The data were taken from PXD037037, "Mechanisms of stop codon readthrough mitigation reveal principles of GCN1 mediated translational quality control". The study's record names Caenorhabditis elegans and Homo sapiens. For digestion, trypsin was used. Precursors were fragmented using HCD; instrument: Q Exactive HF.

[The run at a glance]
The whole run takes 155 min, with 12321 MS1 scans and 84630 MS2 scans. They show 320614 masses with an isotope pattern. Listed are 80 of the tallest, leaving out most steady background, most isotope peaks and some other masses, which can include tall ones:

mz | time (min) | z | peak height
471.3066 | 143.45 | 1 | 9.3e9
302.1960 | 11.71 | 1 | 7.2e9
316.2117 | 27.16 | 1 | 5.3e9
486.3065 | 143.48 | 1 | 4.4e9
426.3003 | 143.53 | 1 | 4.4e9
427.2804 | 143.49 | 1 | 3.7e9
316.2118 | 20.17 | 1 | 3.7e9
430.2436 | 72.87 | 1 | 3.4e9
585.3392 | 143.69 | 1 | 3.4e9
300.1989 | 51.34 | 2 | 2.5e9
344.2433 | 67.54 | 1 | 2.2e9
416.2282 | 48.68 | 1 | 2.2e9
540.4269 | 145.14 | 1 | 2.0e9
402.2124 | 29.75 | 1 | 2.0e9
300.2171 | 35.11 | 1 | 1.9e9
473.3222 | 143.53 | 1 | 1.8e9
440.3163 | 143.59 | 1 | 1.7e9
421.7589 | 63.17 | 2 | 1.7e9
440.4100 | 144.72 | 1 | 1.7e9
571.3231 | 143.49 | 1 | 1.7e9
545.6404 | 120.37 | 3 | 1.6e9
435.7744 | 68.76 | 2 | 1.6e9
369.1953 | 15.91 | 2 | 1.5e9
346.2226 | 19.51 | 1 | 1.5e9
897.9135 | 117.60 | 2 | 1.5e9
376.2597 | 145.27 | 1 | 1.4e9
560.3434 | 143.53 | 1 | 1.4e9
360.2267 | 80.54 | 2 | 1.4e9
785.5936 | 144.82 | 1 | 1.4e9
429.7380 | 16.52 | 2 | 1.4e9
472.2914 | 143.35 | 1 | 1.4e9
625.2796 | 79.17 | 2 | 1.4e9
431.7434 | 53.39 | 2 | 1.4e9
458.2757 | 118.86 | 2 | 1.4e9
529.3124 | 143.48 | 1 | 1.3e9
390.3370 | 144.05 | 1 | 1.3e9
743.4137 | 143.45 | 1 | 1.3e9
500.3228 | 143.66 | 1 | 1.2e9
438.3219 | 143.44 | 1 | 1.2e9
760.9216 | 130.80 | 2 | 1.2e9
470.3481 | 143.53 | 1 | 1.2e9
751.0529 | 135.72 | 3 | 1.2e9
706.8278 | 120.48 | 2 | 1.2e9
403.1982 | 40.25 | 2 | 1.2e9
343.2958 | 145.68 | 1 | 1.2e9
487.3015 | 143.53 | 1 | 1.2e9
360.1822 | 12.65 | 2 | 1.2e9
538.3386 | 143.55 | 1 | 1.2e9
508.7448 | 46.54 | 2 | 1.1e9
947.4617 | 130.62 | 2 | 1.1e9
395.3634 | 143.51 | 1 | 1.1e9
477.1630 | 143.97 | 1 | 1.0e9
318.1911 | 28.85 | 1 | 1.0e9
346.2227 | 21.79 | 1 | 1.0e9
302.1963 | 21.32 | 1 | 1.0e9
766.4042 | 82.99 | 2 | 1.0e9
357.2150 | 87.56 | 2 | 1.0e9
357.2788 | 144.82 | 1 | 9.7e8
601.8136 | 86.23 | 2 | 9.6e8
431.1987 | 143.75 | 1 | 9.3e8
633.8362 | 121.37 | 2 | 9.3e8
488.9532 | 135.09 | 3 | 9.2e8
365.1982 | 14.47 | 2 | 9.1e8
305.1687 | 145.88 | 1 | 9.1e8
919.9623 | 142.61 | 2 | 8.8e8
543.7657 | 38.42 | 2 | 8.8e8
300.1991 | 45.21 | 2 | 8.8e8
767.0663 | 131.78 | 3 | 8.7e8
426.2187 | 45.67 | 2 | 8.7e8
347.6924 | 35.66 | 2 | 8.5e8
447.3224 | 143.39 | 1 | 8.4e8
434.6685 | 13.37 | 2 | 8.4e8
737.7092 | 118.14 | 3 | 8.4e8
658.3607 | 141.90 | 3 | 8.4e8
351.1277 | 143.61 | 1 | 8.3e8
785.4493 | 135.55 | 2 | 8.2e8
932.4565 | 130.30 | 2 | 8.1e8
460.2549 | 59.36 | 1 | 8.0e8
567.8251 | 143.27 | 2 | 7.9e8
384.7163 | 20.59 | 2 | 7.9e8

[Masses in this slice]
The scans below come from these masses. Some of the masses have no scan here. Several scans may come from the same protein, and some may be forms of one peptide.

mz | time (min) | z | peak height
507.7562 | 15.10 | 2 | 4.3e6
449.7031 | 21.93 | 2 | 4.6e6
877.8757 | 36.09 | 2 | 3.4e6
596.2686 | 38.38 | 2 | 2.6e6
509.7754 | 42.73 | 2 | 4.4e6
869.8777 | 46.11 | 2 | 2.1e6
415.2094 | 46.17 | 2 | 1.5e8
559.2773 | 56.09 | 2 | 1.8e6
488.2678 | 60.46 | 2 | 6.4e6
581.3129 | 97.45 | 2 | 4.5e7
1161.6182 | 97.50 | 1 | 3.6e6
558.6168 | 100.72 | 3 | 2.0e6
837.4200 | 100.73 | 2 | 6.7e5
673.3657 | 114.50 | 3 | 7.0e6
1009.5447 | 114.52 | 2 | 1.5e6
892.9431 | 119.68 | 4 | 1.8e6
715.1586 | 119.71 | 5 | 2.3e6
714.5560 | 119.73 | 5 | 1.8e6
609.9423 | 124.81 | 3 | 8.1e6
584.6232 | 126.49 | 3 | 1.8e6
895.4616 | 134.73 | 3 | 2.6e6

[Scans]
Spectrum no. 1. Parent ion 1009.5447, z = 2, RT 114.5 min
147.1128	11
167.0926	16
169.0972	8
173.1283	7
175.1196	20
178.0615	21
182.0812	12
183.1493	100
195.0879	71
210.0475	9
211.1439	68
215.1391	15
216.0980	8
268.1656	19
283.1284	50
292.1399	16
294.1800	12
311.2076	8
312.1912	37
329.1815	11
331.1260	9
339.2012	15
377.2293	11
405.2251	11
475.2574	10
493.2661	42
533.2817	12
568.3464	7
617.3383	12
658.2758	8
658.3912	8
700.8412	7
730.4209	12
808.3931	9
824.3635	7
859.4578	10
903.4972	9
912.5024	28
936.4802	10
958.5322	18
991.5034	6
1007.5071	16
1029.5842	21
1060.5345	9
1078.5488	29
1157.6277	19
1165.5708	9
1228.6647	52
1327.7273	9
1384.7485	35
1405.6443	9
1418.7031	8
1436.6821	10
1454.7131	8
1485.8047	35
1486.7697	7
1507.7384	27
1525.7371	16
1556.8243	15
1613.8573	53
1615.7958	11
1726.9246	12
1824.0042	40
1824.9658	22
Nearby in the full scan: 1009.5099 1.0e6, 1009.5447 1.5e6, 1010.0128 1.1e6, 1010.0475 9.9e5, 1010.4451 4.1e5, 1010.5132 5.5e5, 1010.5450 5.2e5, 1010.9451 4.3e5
Leading candidate: GHPIGATGVAQAVELSNQLR
Chance of being right: 0.99
Source protein: Non-specific lipid-transfer protein-like 2 (daf-22, G5EDP2)
Peak assignments: 183.1493 = int(PI-CO); 195.0879 = b2; 211.1439 = int(PI); 1613.8573 = y16; 1228.6647 = y11; 1824.0042 = y18; 1384.7485 = y13; 1485.8047 = y14; 912.5024 = y18(2+); 1029.5842 = y9; 175.1196 = y1; 1157.6277 = y10; 268.1656 = int(PIG); 958.5322 = y8; 167.0926 = a2; 292.1399 = b3; 339.2012 = int(PIGA); 1556.8243 = y15; 617.3383 = y5; 1726.9246 = y17; 730.4209 = y6; 533.2817 = b6; 405.2251 = b4; 377.2293 = a4; 859.4578 = y7; 903.4972 = y18-H2O(2+); 1327.7273 = y12
Probably mixed in: LSQIEIHDAASTTSAPITY, charge 2, m/z 1009.51; its peaks: 182.0812 = y1; 283.1284 = y2; 329.1815 = b3; 493.2661 = y4; 936.4802 = b8; 1078.5488 = b10; 1454.7131 = b14

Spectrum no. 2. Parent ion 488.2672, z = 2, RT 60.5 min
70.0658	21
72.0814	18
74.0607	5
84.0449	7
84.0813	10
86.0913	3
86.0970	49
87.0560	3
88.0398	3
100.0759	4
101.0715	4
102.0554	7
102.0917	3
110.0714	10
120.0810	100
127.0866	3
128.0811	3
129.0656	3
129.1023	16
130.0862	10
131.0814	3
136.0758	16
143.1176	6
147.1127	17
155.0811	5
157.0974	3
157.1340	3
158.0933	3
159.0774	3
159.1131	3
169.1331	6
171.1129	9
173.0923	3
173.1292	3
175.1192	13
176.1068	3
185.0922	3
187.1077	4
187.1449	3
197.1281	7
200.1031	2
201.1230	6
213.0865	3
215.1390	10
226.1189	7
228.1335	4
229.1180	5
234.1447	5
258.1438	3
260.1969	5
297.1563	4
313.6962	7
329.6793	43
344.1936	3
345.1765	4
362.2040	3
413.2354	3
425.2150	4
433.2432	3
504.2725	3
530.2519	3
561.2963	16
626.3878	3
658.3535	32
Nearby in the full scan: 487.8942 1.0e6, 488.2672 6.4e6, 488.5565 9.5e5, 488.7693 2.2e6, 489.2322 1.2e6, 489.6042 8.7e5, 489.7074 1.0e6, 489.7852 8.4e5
Leading candidate: LGFPGAAQSK
Chance of being right: 0.99
Source protein: Non-specific lipid-transfer protein-like 2 (daf-22, G5EDP2)
Peak assignments: 120.0810 = immonium F; 86.0970 = immonium L/I; 329.6793 = y7(2+); 658.3535 = y7; 70.0658 = immonium P; 147.1127 = y1; 561.2963 = y6; 129.1023 = y1-H2O; 130.0862 = y1-NH3; 84.0813 = immonium K-NH3; 171.1129 = b2; 226.1189 = int(PGA); 84.0449 = immonium Q-NH3; 143.1176 = a2; 155.0811 = int(PG); 234.1447 = y2; 425.2150 = int(PGAAQ); 297.1563 = int(PGAA); 345.1765 = y3-NH3; 101.0715 = immonium Q; 433.2432 = y4; 129.0656 = int(GA); 127.0866 = int(PG-CO); 504.2725 = y5; 344.1936 = y3-H2O; 362.2040 = y3; 200.1031 = int(AQ)

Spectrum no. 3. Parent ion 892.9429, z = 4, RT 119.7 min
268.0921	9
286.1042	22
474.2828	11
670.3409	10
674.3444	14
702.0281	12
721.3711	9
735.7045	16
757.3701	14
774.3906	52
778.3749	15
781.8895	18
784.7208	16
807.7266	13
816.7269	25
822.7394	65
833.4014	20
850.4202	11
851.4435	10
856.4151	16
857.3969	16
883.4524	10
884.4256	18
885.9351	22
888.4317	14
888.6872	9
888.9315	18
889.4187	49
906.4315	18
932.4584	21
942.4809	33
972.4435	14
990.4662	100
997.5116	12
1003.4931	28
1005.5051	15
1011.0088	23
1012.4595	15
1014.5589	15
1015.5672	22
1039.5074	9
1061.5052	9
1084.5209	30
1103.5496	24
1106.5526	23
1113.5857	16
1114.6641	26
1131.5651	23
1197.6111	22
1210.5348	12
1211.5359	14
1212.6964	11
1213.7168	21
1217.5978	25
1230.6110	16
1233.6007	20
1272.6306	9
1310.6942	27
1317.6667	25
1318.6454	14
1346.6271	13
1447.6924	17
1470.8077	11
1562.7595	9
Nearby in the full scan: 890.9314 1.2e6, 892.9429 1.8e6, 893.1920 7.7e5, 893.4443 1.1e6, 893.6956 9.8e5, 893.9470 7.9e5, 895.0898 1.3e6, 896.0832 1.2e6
Leading candidate: VLEQDRDVELIHDHALHTTENITDGNEWIR
Chance of being right: 0.99
Source protein: t-SNARE coiled-coil homology domain-containing protein (syx-18, O76413)
Peak assignments: 990.4662 = y8; 822.7394 = b21(3+); 774.3906 = y6; 889.4187 = y7; 942.4809 = b16(2+); 1084.5209 = b9; 1310.6942 = b11; 1217.5978 = y10; 1103.5496 = y9; 1011.0088 = b17(2+); 885.9351 = b15(2+); 1197.6111 = b10; 932.4584 = b24(3+); 1233.6007 = b21(2+); 781.8895 = b13(2+); 888.9315 = p-NH3(4+) iso1; 1447.6924 = y12; 784.7208 = b20(3+); 856.4151 = b7; 674.3444 = b17(3+); 972.4435 = y8-H2O; 757.3701 = y6-NH3; 888.4317 = p-H2O(4+); 1346.6271 = y11; 474.2828 = y3; 850.4202 = b14(2+); 1061.5052 = y18(2+); 888.6872 = p-NH3(4+); 1562.7595 = b13

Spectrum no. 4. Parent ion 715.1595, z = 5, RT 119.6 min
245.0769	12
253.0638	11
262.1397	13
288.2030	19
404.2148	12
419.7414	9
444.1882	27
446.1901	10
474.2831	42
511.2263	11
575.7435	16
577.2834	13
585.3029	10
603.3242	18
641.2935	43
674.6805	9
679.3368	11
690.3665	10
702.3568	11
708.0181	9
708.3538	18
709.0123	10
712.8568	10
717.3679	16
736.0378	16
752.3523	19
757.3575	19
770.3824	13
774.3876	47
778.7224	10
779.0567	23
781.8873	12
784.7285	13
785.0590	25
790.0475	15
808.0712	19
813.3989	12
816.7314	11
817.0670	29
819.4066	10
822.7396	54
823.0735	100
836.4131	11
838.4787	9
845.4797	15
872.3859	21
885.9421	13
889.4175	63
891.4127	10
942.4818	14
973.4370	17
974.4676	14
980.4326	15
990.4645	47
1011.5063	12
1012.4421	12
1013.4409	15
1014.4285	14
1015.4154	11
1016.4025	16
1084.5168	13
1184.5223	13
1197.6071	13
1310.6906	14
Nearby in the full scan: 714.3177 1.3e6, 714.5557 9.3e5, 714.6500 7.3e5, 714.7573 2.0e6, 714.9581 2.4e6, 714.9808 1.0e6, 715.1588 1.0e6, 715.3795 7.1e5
Leading candidate: VLEQDRDVELIHDHALHTTENITDGNEWIR at M+3
Chance of being right: 0.98
Source protein: t-SNARE coiled-coil homology domain-containing protein (syx-18, O76413)
Peak assignments: 823.0735 = b21(3+) iso1; 889.4175 = y7; 822.7396 = b21(3+); 774.3876 = y6; 990.4645 = y8; 474.2831 = y3; 785.0590 = b20(3+) iso1; 872.3859 = y7-NH3; 757.3575 = y6-NH3; 288.2030 = y2; 708.3538 = b18(3+) iso1; 603.3242 = y4; 973.4370 = y8-NH3; 717.3679 = y5; 1310.6906 = b11; 942.4818 = b16(2+); 784.7285 = b20(3+); 1084.5168 = b9; 1197.6071 = b10; 885.9421 = b15(2+); 781.8873 = b13(2+); 446.1901 = int(TTEN); 708.0181 = b18(3+)

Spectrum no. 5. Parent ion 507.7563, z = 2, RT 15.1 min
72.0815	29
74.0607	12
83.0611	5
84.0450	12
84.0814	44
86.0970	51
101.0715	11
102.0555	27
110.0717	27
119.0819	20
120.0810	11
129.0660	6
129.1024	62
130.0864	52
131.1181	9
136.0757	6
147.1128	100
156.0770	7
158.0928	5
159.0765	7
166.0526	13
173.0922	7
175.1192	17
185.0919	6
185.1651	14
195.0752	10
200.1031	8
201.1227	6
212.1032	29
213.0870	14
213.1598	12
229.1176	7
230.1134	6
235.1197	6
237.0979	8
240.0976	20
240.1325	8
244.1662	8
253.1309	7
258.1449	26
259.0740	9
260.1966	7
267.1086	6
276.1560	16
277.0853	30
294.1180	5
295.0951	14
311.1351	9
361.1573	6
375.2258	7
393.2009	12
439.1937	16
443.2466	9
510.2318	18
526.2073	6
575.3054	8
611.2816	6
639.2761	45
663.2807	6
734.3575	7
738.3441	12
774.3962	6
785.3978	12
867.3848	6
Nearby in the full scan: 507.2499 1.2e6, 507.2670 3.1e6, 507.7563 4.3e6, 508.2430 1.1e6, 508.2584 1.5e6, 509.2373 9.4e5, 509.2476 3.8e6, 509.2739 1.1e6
Leading candidate: TQHEC[Carbamidomethyl]VLK
Chance of being right: 0.90
Source protein: SWI/SNF complex subunit SMARCC2 (swsn-1, H8ESF3)
Peak assignments: 147.1128 = y1; 129.1024 = y1-H2O; 130.0864 = y1-NH3; 86.0970 = immonium L/I; 84.0814 = immonium K-NH3; 72.0815 = immonium V; 212.1032 = b2-H2O; 102.0555 = immonium E; 110.0717 = immonium H; 240.0976 = b4-NH3(2+); 213.0870 = b2-NH3; 785.3978 = y6; 74.0607 = a1; 393.2009 = y6(2+); 84.0450 = immonium E-H2O; 101.0715 = immonium Q; 260.1966 = y2; 230.1134 = b2; 526.2073 = int(HEC[Carbamidomethyl]V)

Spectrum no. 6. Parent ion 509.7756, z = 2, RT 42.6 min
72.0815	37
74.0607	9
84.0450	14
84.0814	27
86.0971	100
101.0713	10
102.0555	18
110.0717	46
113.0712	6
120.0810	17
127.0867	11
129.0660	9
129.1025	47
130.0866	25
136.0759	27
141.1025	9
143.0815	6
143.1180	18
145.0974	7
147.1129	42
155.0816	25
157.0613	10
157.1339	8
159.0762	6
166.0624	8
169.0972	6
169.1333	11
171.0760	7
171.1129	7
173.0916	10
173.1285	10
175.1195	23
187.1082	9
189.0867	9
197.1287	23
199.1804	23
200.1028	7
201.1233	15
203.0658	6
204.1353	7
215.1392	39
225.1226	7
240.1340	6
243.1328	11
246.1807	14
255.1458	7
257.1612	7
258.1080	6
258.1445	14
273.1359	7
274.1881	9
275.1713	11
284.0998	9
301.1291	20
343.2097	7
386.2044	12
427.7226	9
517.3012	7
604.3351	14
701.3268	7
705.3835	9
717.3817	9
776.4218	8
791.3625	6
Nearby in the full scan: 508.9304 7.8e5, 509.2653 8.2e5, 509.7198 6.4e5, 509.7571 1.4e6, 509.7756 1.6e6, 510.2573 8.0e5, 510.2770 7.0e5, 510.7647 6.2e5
Leading candidate: ELATSIEQK
Chance of being right: 0.99
Source protein: t-SNARE coiled-coil homology domain-containing protein (syx-18, O76413)
Peak assignments: 86.0971 = immonium L/I; 129.1025 = y1-H2O; 147.1129 = y1; 215.1392 = a2; 84.0814 = immonium K-NH3; 130.0866 = y1-NH3; 102.0555 = a1; 258.1445 = y2-NH3; 84.0450 = immonium E-H2O; 604.3351 = y5; 386.2044 = y3-H2O; 243.1328 = b2; 275.1713 = y2; 101.0713 = immonium Q; 705.3835 = y6; 74.0607 = immonium T; 776.4218 = y7; 517.3012 = y4; 225.1226 = b2-H2O; 257.1612 = y2-H2O

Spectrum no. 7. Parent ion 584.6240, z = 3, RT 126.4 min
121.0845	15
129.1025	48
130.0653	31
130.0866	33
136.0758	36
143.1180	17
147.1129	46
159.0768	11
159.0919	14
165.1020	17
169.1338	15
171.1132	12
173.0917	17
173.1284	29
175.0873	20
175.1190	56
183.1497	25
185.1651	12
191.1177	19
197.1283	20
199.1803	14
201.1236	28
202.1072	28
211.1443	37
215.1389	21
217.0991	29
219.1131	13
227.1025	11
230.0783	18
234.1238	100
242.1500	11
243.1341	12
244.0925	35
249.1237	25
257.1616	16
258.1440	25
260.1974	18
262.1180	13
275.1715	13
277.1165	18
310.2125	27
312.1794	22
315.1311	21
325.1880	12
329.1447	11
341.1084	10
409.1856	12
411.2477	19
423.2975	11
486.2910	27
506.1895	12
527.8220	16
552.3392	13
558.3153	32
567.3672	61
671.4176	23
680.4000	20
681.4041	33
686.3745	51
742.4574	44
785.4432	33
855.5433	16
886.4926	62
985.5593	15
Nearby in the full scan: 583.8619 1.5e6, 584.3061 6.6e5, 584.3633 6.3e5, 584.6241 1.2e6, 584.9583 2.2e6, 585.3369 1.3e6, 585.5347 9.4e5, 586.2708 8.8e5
Leading candidate: NFFENDVTVQFVHR
Chance of being right: 0.99
Source protein: EOG090X04TT (cox-15, Q22251)
Peak assignments: 234.1238 = a2; 886.4926 = y7; 175.1190 = y1; 686.3745 = y5; 785.4432 = y6; 558.3153 = y4; 312.1794 = y2; 411.2477 = y3; 985.5593 = y8; 262.1180 = b2; 506.1895 = int(FEND); 409.1856 = b3; 329.1447 = int(NDV)

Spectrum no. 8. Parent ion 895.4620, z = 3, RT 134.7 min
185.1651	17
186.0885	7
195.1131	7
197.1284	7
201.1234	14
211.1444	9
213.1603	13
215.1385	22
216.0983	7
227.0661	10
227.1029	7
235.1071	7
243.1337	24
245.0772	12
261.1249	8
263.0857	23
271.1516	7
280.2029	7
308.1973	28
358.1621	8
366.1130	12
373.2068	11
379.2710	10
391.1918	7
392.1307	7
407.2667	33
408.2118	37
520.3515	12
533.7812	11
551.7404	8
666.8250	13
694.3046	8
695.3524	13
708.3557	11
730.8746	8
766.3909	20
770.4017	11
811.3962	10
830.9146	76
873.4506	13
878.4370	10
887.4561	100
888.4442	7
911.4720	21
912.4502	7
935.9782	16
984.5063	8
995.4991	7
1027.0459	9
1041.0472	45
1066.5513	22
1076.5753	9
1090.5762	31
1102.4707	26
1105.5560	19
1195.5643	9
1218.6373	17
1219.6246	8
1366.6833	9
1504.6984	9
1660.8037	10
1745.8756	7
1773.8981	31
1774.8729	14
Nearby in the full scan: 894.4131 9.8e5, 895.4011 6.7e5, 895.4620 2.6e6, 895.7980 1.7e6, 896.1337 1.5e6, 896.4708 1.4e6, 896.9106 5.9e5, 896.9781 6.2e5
Leading candidate: NRHPPPAPQAPPEAAELPPLVIEDE
Chance of being right: 0.99
Source protein: Thioredoxin domain-containing protein (txdc-15, Q18810)
Peak assignments: 887.4561 = b17(2+); 830.9146 = b16(2+); 1041.0472 = b20(2+); 408.2118 = b3; 407.2667 = int(PPLV); 1773.8981 = b17; 1090.5762 = b21(2+); 308.1973 = int(LPP); 243.1337 = int(EL); 263.0857 = y2; 215.1385 = int(EL-CO); 1066.5513 = b10; 911.4720 = y8; 766.3909 = b15(2+); 185.1651 = int(LV-CO); 935.9782 = b18(2+); 213.1603 = int(LV); 695.3524 = b13(2+); 245.0772 = y2-H2O; 520.3515 = int(PPLVI); 533.7812 = b10(2+); 770.4017 = b7; 878.4370 = b17-H2O(2+); 1660.8037 = b16; 211.1444 = int(LP); 358.1621 = int(IED); 984.5063 = b19(2+); 730.8746 = b14(2+); 271.1516 = b2; 227.1029 = int(PE); 995.4991 = b9; 392.1307 = y3; 195.1131 = int(PP)

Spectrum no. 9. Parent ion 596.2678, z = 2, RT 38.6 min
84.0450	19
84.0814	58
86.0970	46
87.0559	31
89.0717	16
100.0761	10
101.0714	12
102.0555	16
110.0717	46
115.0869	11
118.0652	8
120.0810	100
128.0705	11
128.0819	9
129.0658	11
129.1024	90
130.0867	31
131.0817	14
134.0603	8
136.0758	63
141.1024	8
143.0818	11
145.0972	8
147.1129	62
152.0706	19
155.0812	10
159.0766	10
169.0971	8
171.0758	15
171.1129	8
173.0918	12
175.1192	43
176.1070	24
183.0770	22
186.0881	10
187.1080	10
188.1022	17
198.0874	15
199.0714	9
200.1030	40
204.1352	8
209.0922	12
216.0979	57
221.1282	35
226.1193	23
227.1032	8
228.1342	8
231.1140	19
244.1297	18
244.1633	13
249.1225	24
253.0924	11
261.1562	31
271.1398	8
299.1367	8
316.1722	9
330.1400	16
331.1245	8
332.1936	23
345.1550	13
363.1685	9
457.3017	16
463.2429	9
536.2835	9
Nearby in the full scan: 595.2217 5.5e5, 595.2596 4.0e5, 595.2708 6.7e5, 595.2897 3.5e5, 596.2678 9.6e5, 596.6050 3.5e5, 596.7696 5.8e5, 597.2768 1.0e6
Leading candidate: no peptide assigned

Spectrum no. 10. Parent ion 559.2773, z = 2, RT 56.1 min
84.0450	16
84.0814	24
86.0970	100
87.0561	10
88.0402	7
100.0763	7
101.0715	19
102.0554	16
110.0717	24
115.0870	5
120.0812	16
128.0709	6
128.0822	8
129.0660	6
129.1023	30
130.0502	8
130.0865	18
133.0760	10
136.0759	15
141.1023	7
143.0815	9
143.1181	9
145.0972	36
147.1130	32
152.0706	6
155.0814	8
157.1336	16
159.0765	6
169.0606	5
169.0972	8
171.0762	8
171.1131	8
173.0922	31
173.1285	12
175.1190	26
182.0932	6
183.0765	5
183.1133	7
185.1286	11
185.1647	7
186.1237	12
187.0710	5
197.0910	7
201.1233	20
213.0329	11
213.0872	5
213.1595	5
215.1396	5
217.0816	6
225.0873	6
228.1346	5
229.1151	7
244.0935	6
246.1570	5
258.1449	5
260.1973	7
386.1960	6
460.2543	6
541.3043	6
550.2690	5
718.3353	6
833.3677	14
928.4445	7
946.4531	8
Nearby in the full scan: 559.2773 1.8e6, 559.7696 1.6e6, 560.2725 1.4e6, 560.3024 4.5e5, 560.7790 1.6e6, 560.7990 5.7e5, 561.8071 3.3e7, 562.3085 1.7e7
Leading candidate: QAFHMDQLK
Chance of being right: 0.90
Source protein: SWI/SNF complex subunit SMARCC2 (swsn-1, H8ESF3)
Peak assignments: 86.0970 = immonium L/I; 147.1130 = y1; 129.1023 = y1-H2O; 84.0814 = immonium K-NH3; 110.0717 = immonium H; 101.0715 = a1; 130.0865 = y1-NH3; 84.0450 = immonium Q-NH3; 120.0812 = immonium F; 88.0402 = immonium D; 260.1973 = y2; 386.1960 = y6(2+); 182.0932 = b2-H2O; 550.2690 = p-H2O(2+); 183.0765 = b2-NH3

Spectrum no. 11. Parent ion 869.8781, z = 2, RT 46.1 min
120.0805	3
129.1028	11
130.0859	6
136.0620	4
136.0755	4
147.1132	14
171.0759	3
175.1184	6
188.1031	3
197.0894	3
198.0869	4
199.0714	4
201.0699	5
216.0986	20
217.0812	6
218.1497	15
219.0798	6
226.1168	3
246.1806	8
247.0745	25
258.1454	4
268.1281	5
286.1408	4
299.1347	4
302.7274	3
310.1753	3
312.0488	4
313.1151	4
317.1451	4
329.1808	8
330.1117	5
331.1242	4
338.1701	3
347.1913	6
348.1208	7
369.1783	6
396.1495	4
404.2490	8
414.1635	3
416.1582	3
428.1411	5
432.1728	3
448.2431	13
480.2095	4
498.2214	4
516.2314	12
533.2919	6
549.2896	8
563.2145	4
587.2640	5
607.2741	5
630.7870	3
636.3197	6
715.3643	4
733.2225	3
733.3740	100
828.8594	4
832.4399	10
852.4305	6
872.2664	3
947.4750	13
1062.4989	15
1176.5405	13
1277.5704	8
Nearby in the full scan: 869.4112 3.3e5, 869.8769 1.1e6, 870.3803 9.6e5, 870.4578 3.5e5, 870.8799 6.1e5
Leading candidate: MDTNTNDDVPSTTEAK
Chance of being right: 0.99
Source protein: SWI/SNF complex subunit SMARCC2 (swsn-1, H8ESF3)
Peak assignments: 733.3740 = y7; 247.0745 = b2; 216.0986 = int(TN); 218.1497 = y2; 1062.4989 = y10; 147.1132 = y1; 448.2431 = y4; 947.4750 = y9; 1176.5405 = y11; 516.2314 = int(PSTTE); 129.1028 = y1-H2O; 832.4399 = y8; 549.2896 = y5; 329.1808 = y3-H2O; 1277.5704 = y12; 348.1208 = b3; 347.1913 = y3; 130.0859 = y1-NH3; 219.0798 = a2; 217.0812 = int(DT); 636.3197 = y6; 587.2640 = int(PSTTEA); 330.1117 = b3-H2O; 268.1281 = int(PST-H2O); 715.3643 = y7-H2O; 286.1408 = int(PST); 331.1242 = int(DTN); 563.2145 = b5; 198.0869 = int(TN-H2O); 317.1451 = int(TNT); 299.1347 = int(TNT-H2O); 199.0714 = int(DT-H2O); 313.1151 = int(DTN-H2O); 188.1031 = int(TN-CO); 432.1728 = int(DTNT); 630.7870 = y12-NH3(2+)

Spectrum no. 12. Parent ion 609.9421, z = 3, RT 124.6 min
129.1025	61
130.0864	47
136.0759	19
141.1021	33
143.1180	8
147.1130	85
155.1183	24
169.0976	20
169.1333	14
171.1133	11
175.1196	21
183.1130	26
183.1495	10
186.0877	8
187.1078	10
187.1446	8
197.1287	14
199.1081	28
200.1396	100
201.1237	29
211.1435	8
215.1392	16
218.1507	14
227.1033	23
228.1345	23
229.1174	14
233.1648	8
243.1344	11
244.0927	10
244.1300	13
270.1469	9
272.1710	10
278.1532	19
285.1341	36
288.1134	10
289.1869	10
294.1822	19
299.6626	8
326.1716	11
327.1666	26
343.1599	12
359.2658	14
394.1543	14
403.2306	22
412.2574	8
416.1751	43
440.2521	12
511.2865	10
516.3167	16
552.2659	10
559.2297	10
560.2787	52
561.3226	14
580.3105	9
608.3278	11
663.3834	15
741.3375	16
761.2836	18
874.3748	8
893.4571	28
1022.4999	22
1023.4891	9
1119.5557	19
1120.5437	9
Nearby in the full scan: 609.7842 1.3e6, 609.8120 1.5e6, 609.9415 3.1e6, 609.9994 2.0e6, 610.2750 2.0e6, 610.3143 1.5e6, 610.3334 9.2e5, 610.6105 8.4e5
Leading candidate: unassigned

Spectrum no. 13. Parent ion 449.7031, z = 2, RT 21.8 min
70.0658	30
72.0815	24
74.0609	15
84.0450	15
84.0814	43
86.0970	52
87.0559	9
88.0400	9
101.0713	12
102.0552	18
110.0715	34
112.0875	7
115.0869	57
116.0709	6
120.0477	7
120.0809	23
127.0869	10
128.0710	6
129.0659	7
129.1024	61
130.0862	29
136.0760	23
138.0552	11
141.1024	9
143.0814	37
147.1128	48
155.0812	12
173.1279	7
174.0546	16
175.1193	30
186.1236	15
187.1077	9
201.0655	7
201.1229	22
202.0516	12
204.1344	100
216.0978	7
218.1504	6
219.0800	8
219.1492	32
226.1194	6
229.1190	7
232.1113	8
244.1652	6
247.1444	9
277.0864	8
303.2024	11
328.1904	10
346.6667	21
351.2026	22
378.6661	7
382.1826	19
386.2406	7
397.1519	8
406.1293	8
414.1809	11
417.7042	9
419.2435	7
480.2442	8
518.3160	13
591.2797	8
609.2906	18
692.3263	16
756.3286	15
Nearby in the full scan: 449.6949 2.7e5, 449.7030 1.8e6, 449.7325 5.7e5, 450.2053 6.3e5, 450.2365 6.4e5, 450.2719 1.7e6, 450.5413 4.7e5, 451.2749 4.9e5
Leading candidate: AAM[Oxidation]EEFGK
Chance of being right: 0.99
Source protein: SWI/SNF complex subunit SMARCC2 (swsn-1, H8ESF3)
Peak assignments: 204.1344 = y2; 129.1024 = y1-H2O; 115.0869 = a2; 147.1128 = y1; 84.0814 = immonium K-NH3; 143.0814 = b2; 130.0862 = y1-NH3; 120.0809 = immonium F; 351.2026 = y3; 346.6667 = y6-CH4SO(2+); 382.1826 = y7-CH4SO(2+); 609.2906 = y5; 102.0552 = immonium E; 692.3263 = y6-CH4SO; 84.0450 = immonium E-H2O; 186.1236 = y2-H2O; 756.3286 = y6; 414.1809 = y7(2+); 187.1077 = y2-NH3; 417.7042 = p-CH4SO(2+); 480.2442 = y4; 406.1293 = int(M[Oxidation]EE); 591.2797 = y5-H2O; 232.1113 = y4-NH3(2+); 378.6661 = y6(2+); 226.1194 = b3-CH4SO

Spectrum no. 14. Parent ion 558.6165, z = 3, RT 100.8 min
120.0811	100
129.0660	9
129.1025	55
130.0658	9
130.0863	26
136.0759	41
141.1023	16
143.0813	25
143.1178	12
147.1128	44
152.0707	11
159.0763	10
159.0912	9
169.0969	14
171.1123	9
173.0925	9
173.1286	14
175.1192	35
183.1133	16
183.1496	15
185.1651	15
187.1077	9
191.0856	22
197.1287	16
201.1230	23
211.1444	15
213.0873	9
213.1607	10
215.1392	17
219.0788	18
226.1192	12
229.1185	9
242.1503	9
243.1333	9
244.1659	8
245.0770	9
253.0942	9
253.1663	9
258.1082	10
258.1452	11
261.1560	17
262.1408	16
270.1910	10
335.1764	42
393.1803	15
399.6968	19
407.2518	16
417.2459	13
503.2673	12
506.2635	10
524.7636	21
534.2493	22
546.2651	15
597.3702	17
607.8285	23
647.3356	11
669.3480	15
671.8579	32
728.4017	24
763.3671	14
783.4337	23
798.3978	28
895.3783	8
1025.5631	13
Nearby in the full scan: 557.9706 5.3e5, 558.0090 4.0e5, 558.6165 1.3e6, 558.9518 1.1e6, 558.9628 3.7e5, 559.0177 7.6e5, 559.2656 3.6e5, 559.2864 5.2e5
Leading candidate: LRHFDELEQIMDK
Chance of being right: 0.99
Source protein: SWI/SNF complex subunit SMARCC2 (swsn-1, H8ESF3)
Peak assignments: 120.0811 = immonium F; 129.1025 = y1-H2O; 147.1128 = y1; 335.1764 = b5(2+); 798.3978 = b6; 130.0863 = y1-NH3; 399.6968 = b6(2+); 407.2518 = b3; 262.1408 = y2; 669.3480 = b5; 393.1803 = y3; 763.3671 = y6; 270.1910 = b2; 506.2635 = y4; 253.1663 = b2-NH3
Probably mixed in: IRVLDEGLEISADNK, charge 3, m/z 557.97; its peaks: 261.1560 = y2; 534.2493 = y5; 597.3702 = b5; 647.3356 = y6; 783.4337 = b7; 1025.5631 = b9

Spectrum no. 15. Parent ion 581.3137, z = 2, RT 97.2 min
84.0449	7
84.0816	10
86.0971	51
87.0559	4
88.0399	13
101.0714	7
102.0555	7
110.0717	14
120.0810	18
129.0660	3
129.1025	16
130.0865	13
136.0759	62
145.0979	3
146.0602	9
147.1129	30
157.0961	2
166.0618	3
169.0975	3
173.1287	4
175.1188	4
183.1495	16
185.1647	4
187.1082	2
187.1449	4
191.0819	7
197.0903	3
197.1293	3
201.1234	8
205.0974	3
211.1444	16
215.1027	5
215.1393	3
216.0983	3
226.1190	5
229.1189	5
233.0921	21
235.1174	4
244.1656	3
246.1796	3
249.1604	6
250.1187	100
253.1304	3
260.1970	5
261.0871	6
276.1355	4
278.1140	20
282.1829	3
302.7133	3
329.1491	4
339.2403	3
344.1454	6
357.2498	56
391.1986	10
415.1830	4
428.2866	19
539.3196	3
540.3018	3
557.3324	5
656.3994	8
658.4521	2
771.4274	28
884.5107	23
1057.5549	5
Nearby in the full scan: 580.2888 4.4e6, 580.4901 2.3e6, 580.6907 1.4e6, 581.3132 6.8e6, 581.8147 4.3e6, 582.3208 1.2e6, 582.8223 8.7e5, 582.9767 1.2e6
Leading candidate: NYIDVEAPIK
Chance of being right: 0.99
Source protein: Calcium-transporting ATPase (sca-1, Q9XU13)
Peak assignments: 250.1187 = a2; 136.0759 = immonium Y; 357.2498 = y3; 86.0971 = immonium L/I; 147.1129 = y1; 771.4274 = y7; 884.5107 = y8; 278.1140 = b2; 428.2866 = y4; 129.1025 = y1-H2O; 211.1444 = int(PI); 183.1495 = int(PI-CO); 130.0865 = y1-NH3; 88.0399 = immonium D; 84.0816 = immonium K-NH3; 391.1986 = b3; 656.3994 = y6; 201.1234 = int(ID-CO); 102.0555 = immonium E; 84.0449 = immonium E-H2O; 344.1454 = int(DVE); 261.0871 = b2-NH3; 557.3324 = y5; 229.1189 = int(ID); 260.1970 = y2; 215.1027 = int(DV); 87.0559 = a1; 415.1830 = int(DVEA); 169.0975 = int(AP); 540.3018 = y5-NH3; 282.1829 = int(API); 339.2403 = y3-H2O; 539.3196 = y5-H2O; 187.1082 = int(DV-CO)

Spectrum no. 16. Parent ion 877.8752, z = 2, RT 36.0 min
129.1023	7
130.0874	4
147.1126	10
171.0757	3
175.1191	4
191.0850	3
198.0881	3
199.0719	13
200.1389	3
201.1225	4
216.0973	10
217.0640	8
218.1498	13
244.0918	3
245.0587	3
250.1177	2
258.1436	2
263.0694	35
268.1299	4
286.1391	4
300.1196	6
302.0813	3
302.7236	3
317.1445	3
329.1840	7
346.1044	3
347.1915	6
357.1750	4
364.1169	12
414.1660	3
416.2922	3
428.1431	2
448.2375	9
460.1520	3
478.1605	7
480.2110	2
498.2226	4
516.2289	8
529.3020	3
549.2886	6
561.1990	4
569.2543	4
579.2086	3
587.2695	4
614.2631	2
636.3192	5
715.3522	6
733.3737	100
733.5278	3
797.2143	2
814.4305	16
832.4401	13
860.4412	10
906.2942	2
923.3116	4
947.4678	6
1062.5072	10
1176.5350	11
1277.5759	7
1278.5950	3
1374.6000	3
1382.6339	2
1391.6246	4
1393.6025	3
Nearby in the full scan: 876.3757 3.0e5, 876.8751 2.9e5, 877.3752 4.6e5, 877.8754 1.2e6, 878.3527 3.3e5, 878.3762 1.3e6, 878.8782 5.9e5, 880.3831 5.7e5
Relative to scan 11, this peptide measures about 15.99 Da heavier. The peaks in common include that scan's y4, y5, y6, y7, y8, y9, y11 and y12. Shifted by that mass: scan 11's b2 to 263.0694, b3 to 364.1169, b5 to 579.2086.
Leading candidate: M[Oxidation]DTNTNDDVPSTTEAK
Chance of being right: 0.99
Source protein: SWI/SNF complex subunit SMARCC2 (swsn-1, H8ESF3)
Peak assignments: 733.3737 = y7; 263.0694 = b2; 814.4305 = y8-H2O; 218.1498 = y2; 832.4401 = y8; 199.0719 = b2-CH4SO; 364.1169 = b3; 1176.5350 = y11; 147.1126 = y1; 216.0973 = int(TN); 448.2375 = y4; 516.2289 = int(PSTTE); 329.1840 = y3-H2O; 1277.5759 = y12; 129.1023 = y1-H2O; 478.1605 = b4; 947.4678 = y9; 347.1915 = y3; 549.2886 = y5; 300.1196 = b3-CH4SO; 636.3192 = y6; 286.1391 = int(PST); 201.1225 = y2-NH3; 268.1299 = int(PST-H2O); 923.3116 = b8; 587.2695 = int(PSTTEA); 130.0874 = y1-NH3; 1391.6246 = y13; 561.1990 = b5-H2O; 198.0881 = int(TN-H2O); 317.1445 = int(TNT); 460.1520 = b4-H2O; 245.0587 = b2-H2O; 200.1389 = y2-H2O; 1374.6000 = y13-NH3; 579.2086 = b5; 346.1044 = b3-H2O

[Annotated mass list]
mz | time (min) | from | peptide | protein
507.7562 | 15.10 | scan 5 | TQHEC[Carbamidomethyl]VLK | swsn-1
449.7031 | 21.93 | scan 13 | AAM[Oxidation]EEFGK | swsn-1
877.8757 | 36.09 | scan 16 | M[Oxidation]DTNTNDDVPSTTEAK | swsn-1
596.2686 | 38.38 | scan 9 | unassigned | -
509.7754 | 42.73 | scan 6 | ELATSIEQK | syx-18
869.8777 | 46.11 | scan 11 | MDTNTNDDVPSTTEAK | swsn-1
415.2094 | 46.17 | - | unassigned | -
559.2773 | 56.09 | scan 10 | QAFHMDQLK | swsn-1
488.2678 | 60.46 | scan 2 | LGFPGAAQSK | daf-22
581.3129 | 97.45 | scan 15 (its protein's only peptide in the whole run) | NYIDVEAPIK | sca-1 (rests on one peptide)
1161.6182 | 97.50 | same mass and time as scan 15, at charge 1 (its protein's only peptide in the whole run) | NYIDVEAPIK | sca-1 (rests on one peptide)
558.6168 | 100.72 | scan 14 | LRHFDELEQIMDK | swsn-1
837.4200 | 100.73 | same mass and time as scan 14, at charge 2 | LRHFDELEQIMDK | swsn-1
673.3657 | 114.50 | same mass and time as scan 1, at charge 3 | GHPIGATGVAQAVELSNQLR | daf-22
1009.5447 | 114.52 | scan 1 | GHPIGATGVAQAVELSNQLR | daf-22
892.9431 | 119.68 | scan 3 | VLEQDRDVELIHDHALHTTENITDGNEWIR | syx-18
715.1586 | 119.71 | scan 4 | VLEQDRDVELIHDHALHTTENITDGNEWIR at M+3 | syx-18
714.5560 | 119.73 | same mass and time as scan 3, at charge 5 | VLEQDRDVELIHDHALHTTENITDGNEWIR | syx-18
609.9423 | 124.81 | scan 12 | unassigned | -
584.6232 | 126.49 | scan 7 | NFFENDVTVQFVHR | cox-15
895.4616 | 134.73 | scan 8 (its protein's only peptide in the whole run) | NRHPPPAPQAPPEAAELPPLVIEDE | txdc-15 (rests on one peptide)

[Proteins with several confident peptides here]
- Scans 1 and 2: 2 peptides of Non-specific lipid-transfer protein-like 2 (daf-22, G5EDP2). These scans cover residues 351-370 and 402-411 of its 412 residues.
- Scans 3, 4 and 6: 2 peptides of t-SNARE coiled-coil homology domain-containing protein (syx-18, O76413). These scans cover residues 17-25 and 354-383 of its 415 residues.
- Scans 5, 10, 11, 13, 14 and 16: 5 peptides of SWI/SNF complex subunit SMARCC2 (swsn-1, H8ESF3). These scans cover residues 287-294, 365-372, 424-439, 491-503 and 520-528 of its 792 residues.